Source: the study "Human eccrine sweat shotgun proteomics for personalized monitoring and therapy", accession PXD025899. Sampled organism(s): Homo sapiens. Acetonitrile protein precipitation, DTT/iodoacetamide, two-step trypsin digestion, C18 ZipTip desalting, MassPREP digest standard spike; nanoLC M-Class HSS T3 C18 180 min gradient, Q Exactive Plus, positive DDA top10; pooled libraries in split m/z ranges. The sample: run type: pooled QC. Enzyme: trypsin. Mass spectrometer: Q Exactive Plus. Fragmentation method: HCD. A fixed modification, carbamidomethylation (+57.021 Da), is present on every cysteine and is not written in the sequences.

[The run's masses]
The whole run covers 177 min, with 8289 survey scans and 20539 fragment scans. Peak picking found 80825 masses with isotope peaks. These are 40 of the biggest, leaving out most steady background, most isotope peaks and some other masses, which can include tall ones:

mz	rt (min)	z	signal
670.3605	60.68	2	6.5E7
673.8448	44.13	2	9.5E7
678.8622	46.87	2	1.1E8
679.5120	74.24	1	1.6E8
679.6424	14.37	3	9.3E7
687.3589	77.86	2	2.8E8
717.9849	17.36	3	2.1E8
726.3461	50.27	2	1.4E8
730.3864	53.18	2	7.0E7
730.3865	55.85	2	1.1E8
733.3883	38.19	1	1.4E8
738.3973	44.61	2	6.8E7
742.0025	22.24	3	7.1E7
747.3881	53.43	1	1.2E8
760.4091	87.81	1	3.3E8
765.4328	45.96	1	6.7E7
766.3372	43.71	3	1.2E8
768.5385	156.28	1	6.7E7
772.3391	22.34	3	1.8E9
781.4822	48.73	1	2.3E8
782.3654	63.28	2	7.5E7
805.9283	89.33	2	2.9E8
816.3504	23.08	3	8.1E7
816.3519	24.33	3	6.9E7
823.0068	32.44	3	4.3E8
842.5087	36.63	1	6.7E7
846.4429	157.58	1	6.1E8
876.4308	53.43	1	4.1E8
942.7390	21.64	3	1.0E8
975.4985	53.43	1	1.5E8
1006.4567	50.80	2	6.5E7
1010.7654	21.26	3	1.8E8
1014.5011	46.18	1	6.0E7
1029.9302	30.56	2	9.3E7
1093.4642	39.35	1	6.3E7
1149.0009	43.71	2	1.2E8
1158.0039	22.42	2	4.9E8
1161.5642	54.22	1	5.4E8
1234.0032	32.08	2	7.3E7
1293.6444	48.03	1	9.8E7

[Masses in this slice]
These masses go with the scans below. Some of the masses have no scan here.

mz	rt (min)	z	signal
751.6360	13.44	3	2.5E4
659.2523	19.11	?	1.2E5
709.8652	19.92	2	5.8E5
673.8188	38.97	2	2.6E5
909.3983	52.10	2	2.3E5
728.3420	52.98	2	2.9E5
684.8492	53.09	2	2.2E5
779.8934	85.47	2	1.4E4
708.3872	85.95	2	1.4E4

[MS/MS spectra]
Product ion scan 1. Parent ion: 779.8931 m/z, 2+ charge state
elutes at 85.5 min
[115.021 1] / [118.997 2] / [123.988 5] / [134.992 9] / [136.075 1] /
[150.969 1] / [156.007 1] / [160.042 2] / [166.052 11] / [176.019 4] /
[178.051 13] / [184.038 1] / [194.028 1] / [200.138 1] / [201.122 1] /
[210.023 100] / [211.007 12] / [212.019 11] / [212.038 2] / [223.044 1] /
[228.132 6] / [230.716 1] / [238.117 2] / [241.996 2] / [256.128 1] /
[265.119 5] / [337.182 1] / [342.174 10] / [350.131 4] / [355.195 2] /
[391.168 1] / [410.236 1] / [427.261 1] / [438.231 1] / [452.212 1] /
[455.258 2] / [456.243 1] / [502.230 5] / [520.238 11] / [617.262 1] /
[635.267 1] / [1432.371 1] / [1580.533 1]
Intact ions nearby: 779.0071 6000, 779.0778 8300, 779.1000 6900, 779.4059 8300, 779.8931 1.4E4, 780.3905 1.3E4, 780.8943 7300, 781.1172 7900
First choice: INNLIENIDPGTVM(+15.99)
How sure: firm
Annotation: 166.052 y1+, 265.119 y2+, 520.238 y5+, 635.267 y6+, 228.132 b2+, 342.174 b3+, 455.258 b4+, 201.122 y2-CH4SO+, 456.243 y5-CH4SO+, 502.230 y5-H2O+, 438.231 b4-NH3+, 200.138 a2+, 427.261 a4+, 238.117 int PGT-H2O, 256.128 int PGT, 355.195 int PGTV

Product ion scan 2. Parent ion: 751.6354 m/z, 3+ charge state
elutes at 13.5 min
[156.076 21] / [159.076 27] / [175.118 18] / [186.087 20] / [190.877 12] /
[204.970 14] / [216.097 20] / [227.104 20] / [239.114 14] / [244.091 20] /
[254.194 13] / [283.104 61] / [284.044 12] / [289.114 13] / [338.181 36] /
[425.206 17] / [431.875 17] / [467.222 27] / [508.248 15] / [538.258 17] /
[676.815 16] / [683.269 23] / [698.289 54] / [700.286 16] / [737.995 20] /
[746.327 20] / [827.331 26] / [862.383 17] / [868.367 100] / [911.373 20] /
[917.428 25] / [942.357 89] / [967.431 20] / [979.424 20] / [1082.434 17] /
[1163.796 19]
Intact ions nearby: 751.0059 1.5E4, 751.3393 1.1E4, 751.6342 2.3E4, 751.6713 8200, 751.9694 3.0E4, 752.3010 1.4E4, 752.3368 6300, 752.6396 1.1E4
First choice: NAAGHGSSGGGGGN(+0.98)TQDECAEYR
How sure: speculative
Other candidates: NAAGHGSSGGGGGNTQ(+0.98)DECAEYR, speculative; N(+0.98)AAGHGSSGGGGGNTQDECAEYR, speculative
Annotation (best match): 175.118 y1+, 338.181 y2+, 467.222 y3+, 538.258 y4+, 698.289 y5+, 827.331 y6+, 942.357 y7+, 186.087 b2+, 239.114 b3-H2O+, 289.114 int GSSG

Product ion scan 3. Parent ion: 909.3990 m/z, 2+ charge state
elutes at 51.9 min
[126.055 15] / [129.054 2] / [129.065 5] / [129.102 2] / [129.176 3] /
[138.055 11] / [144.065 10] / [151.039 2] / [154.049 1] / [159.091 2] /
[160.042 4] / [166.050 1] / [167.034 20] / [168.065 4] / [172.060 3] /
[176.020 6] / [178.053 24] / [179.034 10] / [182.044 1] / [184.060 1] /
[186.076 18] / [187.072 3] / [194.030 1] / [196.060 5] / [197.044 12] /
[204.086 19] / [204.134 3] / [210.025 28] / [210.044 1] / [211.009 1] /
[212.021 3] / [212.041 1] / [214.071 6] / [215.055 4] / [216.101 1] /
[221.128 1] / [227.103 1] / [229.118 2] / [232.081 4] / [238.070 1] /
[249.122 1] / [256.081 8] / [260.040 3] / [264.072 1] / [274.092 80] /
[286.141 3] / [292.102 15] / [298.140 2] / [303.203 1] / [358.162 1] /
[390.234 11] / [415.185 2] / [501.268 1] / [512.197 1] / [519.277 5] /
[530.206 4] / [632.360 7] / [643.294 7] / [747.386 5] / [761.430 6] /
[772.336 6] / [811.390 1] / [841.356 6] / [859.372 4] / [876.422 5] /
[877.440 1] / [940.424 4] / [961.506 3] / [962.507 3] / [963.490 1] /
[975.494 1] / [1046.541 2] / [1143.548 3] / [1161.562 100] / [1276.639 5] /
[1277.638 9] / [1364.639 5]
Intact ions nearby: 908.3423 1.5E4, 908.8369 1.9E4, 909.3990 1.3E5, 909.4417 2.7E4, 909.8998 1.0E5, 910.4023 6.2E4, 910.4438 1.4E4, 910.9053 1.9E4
First choice: DAVEDLES(+656.23)VGK
How sure: good
Annotation: 204.134 y2+, 303.203 y3+, 390.234 y4+, 519.277 y5+, 632.360 y6+, 747.386 y7+, 876.422 y8+, 975.494 y9+, 1046.541 y10+, 187.072 b2+, 286.141 b3+, 415.185 b4+, 530.206 b5+, 643.294 b6+, 772.336 b7+, 859.372 b8+, 129.102 y1-H2O+, 501.268 y5-H2O+, 512.197 b5-H2O+, 841.356 b8-H2O+, 940.424 b9-H2O+, 138.055 HexNAc fragment, 144.065 HexNAc fragment, 168.065 HexNAc-2H2O, 186.076 HexNAc-H2O, 204.086 HexNAc, 274.092 NeuAc-H2O, 292.102 NeuAc, 1161.562 Y0+, 1364.639 Y1+, 229.118 int VE, 358.162 int EDL

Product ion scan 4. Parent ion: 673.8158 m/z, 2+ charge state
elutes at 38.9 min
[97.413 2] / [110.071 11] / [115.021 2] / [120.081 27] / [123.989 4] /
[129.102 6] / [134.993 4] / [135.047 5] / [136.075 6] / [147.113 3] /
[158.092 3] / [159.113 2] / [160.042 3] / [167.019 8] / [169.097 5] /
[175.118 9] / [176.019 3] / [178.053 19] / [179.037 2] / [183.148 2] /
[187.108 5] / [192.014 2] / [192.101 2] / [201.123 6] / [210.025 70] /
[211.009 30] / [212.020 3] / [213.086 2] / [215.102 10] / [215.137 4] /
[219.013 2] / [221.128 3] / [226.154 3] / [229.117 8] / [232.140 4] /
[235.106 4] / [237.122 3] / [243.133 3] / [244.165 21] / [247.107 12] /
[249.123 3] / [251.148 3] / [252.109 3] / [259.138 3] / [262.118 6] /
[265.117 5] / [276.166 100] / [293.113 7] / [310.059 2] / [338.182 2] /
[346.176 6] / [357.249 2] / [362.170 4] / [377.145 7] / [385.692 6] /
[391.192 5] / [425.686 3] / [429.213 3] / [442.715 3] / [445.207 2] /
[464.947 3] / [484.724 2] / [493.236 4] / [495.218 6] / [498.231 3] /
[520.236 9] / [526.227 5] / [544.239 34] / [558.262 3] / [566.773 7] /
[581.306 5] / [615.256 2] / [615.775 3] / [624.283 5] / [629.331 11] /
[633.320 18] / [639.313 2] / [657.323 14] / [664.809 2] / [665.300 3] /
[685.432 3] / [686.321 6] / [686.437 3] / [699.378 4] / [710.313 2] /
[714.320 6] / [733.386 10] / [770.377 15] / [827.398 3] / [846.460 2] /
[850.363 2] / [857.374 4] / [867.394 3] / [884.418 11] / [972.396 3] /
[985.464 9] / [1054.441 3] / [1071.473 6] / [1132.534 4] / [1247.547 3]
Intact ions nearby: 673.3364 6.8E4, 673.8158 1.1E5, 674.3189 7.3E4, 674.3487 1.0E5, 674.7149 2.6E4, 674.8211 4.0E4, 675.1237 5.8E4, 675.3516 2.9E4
First choice: VDFTNHLEDTR
How sure: good
Annotation: 175.118 y1+, 276.166 y2+, 391.192 y3+, 520.236 y4+, 633.320 y5+, 770.377 y6+, 385.692 y6++, 884.418 y7+, 442.715 y7++, 985.464 y8+, 493.236 y8++, 1132.534 y9+, 566.773 y9++, 1247.547 y10+, 624.283 y10++, 215.102 b2+, 362.170 b3+, 714.320 b6+, 827.398 b7+, 1071.473 b9+, 158.092 y1-NH3+, 259.138 y2-NH3+, 867.394 y7-NH3+, 484.724 y8-NH3++, 558.262 y9-NH3++, 615.775 y10-NH3++, 445.207 b4-H2O+, 1054.441 b9-NH3+, 187.108 a2+, 686.321 a6+, 664.809 precursor-H2O++, 665.300 precursor-NH3++, 215.137 int LE-CO, 221.128 int FT-CO, 243.133 int LE, 249.123 int FT, 251.148 int HL, 252.109 int NH, 495.218 int HLED, 110.071 imm. H, 120.081 imm. F

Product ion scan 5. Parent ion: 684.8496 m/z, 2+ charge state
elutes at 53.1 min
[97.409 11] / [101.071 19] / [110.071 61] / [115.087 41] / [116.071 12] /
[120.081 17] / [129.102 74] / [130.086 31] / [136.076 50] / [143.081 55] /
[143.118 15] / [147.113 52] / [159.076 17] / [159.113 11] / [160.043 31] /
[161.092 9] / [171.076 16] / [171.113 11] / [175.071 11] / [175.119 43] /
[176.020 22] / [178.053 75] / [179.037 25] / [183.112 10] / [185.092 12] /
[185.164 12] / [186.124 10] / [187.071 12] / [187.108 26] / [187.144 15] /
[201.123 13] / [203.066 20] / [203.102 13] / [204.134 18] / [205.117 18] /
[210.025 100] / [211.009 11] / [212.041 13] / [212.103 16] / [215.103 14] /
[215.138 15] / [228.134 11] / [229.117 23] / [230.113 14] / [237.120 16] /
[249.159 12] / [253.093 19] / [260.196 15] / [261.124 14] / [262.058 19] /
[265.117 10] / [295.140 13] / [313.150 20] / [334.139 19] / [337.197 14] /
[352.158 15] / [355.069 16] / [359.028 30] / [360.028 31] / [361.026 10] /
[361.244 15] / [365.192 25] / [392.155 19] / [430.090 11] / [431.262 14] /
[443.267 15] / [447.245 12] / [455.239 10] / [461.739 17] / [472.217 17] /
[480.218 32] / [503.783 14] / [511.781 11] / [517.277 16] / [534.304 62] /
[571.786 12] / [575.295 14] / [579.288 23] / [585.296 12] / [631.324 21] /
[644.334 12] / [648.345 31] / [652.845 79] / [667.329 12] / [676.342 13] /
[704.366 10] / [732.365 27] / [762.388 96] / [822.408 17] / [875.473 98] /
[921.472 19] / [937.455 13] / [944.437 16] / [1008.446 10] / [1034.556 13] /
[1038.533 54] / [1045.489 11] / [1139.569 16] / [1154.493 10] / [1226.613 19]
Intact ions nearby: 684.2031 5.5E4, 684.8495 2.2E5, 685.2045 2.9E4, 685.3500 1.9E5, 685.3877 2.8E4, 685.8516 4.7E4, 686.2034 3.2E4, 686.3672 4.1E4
First choice: AASTYLNNPYVR
How sure: firm
Annotation: 175.119 y1+, 534.304 y4+, 648.345 y5+, 762.388 y6+, 875.473 y7+, 1038.533 y8+, 1226.613 y10+, 143.081 b2+, 230.113 b3+, 517.277 y4-NH3+, 631.324 y5-NH3+, 212.103 b3-H2O+, 313.150 b4-H2O+, 115.087 a2+, 676.342 precursor-NH3++, 136.076 imm. Y

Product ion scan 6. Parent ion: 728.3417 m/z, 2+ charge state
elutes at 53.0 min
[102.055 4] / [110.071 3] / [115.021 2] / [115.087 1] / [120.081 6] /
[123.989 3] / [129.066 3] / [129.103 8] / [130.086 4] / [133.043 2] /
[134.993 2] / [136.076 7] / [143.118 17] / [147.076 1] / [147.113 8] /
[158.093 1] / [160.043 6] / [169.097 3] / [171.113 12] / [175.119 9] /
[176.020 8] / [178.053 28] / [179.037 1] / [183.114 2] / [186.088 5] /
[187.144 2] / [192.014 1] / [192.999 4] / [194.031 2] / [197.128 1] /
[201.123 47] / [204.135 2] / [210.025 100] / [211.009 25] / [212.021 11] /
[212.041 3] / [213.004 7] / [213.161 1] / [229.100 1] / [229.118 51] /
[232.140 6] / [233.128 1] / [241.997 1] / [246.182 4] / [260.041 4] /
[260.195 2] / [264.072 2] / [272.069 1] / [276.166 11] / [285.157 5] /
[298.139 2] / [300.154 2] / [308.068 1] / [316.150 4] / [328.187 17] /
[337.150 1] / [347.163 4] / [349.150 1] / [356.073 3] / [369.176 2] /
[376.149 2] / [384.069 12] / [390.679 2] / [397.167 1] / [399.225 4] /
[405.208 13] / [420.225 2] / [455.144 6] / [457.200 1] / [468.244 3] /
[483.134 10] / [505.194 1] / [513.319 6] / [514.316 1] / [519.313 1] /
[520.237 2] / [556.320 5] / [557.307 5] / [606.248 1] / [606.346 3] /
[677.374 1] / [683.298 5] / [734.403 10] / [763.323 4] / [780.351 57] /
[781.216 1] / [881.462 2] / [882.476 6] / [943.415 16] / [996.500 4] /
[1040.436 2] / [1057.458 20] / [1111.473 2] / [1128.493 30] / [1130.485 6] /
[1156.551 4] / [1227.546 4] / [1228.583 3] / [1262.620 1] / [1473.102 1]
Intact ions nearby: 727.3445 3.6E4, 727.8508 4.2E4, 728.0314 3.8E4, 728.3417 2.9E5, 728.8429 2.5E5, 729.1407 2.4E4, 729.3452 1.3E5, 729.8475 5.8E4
First choice: DLVANYPYDETR
How sure: firm
Annotation: 175.119 y1+, 276.166 y2+, 405.208 y3+, 520.237 y4+, 683.298 y5+, 780.351 y6+, 390.679 y6++, 943.415 y7+, 1057.458 y8+, 1128.493 y9+, 229.118 b2+, 328.187 b3+, 399.225 b4+, 158.093 y1-NH3+, 763.323 y6-NH3+, 1040.436 y8-NH3+, 1111.473 y9-NH3+, 201.123 a2+, 143.118 int VA-CO, 171.113 int VA, 186.088 int AN, 213.161 int LV, 285.157 int VAN, 349.150 int ANY, 376.149 int PYD, 505.194 int PYDE, 102.055 imm. E, 136.076 imm. Y

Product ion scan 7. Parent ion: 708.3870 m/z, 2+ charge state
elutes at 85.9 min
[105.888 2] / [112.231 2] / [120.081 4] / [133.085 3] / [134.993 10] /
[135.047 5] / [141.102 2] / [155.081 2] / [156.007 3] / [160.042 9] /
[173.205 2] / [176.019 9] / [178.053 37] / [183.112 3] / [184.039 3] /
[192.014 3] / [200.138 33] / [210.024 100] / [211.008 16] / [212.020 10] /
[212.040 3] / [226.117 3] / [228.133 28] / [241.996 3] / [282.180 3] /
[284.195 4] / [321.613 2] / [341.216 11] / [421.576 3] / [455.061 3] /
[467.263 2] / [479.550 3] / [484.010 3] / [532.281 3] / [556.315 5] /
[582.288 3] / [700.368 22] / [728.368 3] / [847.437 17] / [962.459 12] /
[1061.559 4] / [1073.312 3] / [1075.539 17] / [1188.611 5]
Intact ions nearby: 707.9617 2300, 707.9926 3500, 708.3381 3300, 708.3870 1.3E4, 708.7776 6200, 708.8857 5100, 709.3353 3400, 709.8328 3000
First choice: NIILDFPAAGSAAR
How sure: good
Annotation: 532.281 y6+, 700.368 y8+, 847.437 y9+, 962.459 y10+, 1075.539 y11+, 228.133 b2+, 341.216 b3+, 200.138 a2+, 120.081 imm. F

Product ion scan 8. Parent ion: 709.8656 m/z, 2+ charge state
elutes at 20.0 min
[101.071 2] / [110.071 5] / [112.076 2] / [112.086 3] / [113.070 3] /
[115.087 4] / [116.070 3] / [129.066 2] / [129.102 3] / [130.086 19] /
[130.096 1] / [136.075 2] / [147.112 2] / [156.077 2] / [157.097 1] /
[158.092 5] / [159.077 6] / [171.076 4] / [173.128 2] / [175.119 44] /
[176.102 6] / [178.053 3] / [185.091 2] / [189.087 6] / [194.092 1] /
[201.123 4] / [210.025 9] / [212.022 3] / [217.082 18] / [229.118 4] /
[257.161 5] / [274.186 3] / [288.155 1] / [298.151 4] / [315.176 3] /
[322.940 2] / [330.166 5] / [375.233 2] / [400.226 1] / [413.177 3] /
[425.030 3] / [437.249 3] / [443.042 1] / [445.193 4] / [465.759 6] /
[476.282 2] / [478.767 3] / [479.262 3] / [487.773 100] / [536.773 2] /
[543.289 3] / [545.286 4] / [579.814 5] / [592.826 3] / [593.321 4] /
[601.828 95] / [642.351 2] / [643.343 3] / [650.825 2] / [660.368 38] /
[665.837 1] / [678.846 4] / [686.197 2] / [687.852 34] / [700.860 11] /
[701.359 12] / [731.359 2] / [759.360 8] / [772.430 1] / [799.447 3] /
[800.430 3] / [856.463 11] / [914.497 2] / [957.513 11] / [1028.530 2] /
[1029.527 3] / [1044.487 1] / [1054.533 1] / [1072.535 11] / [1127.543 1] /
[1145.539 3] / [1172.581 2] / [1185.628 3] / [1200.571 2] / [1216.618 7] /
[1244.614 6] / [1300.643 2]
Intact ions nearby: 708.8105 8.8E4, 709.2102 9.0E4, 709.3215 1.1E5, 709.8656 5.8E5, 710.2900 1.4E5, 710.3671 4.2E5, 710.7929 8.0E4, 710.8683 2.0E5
First choice: TDLDTGRPSTTVR
How sure: firm
Annotation: 175.119 y1+, 274.186 y2+, 375.233 y3+, 476.282 y4+, 660.368 y6+, 437.249 y8++, 487.773 y9++, 545.286 y10++, 601.828 y11++, 217.082 b2+, 330.166 b3+, 445.193 b4+, 759.360 b7+, 1044.487 b10+, 1145.539 b11+, 1244.614 b12+, 158.092 y1-NH3+, 257.161 y2-NH3+, 642.351 y6-H2O+, 643.343 y6-NH3+, 799.447 y7-NH3+, 400.226 y7-NH3++, 856.463 y8-NH3+, 957.513 y9-NH3+, 478.767 y9-H2O++, 479.262 y9-NH3++, 1072.535 y10-NH3+, 536.773 y10-NH3++, 1185.628 y11-NH3+, 592.826 y11-H2O++, 593.321 y11-NH3++, 1300.643 y12-NH3+, 650.825 y12-NH3++, 1127.543 b11-H2O+, 189.087 a2+, 1216.618 a12+, 700.860 precursor-H2O++, 701.359 precursor-NH3++, 157.097 int PS-CO, 159.077 int TG, 173.128 int TV-CO, 185.091 int PS, 201.123 int TV, 229.118 int DL, 315.176 int TGR, 112.086 imm. R-NH3

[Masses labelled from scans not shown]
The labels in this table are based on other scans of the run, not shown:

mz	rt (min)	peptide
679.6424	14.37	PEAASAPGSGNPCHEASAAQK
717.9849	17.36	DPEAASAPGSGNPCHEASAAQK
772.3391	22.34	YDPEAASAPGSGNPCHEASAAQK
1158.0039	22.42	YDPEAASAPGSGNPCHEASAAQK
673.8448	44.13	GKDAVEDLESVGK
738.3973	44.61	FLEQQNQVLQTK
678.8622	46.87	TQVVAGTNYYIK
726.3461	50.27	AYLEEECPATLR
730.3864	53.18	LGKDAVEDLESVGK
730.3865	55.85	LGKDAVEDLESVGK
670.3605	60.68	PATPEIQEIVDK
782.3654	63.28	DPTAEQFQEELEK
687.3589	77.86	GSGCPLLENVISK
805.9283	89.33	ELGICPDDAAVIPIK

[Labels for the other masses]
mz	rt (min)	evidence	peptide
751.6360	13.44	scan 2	NAAGHGSSGGGGGN(+0.98)TQDECAEYR (only a guess)
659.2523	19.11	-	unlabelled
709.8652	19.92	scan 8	TDLDTGRPSTTVR
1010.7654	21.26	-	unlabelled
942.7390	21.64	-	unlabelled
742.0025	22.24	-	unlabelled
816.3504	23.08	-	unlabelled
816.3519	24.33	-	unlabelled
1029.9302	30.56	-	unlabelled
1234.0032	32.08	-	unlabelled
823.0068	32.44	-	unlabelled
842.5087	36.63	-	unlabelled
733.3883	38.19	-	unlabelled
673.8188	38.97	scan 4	VDFTNHLEDTR
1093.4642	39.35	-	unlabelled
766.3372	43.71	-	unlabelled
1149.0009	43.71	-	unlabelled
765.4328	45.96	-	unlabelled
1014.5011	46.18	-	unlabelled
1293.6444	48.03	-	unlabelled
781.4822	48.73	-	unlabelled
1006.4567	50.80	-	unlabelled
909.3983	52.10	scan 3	DAVEDLES(+656.23)VGK
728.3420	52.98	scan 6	DLVANYPYDETR
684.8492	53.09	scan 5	AASTYLNNPYVR
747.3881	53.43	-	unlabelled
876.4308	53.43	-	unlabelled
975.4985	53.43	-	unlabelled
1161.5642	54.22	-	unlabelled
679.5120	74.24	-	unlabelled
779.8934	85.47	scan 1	INNLIENIDPGTVM(+15.99)
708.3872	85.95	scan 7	NIILDFPAAGSAAR
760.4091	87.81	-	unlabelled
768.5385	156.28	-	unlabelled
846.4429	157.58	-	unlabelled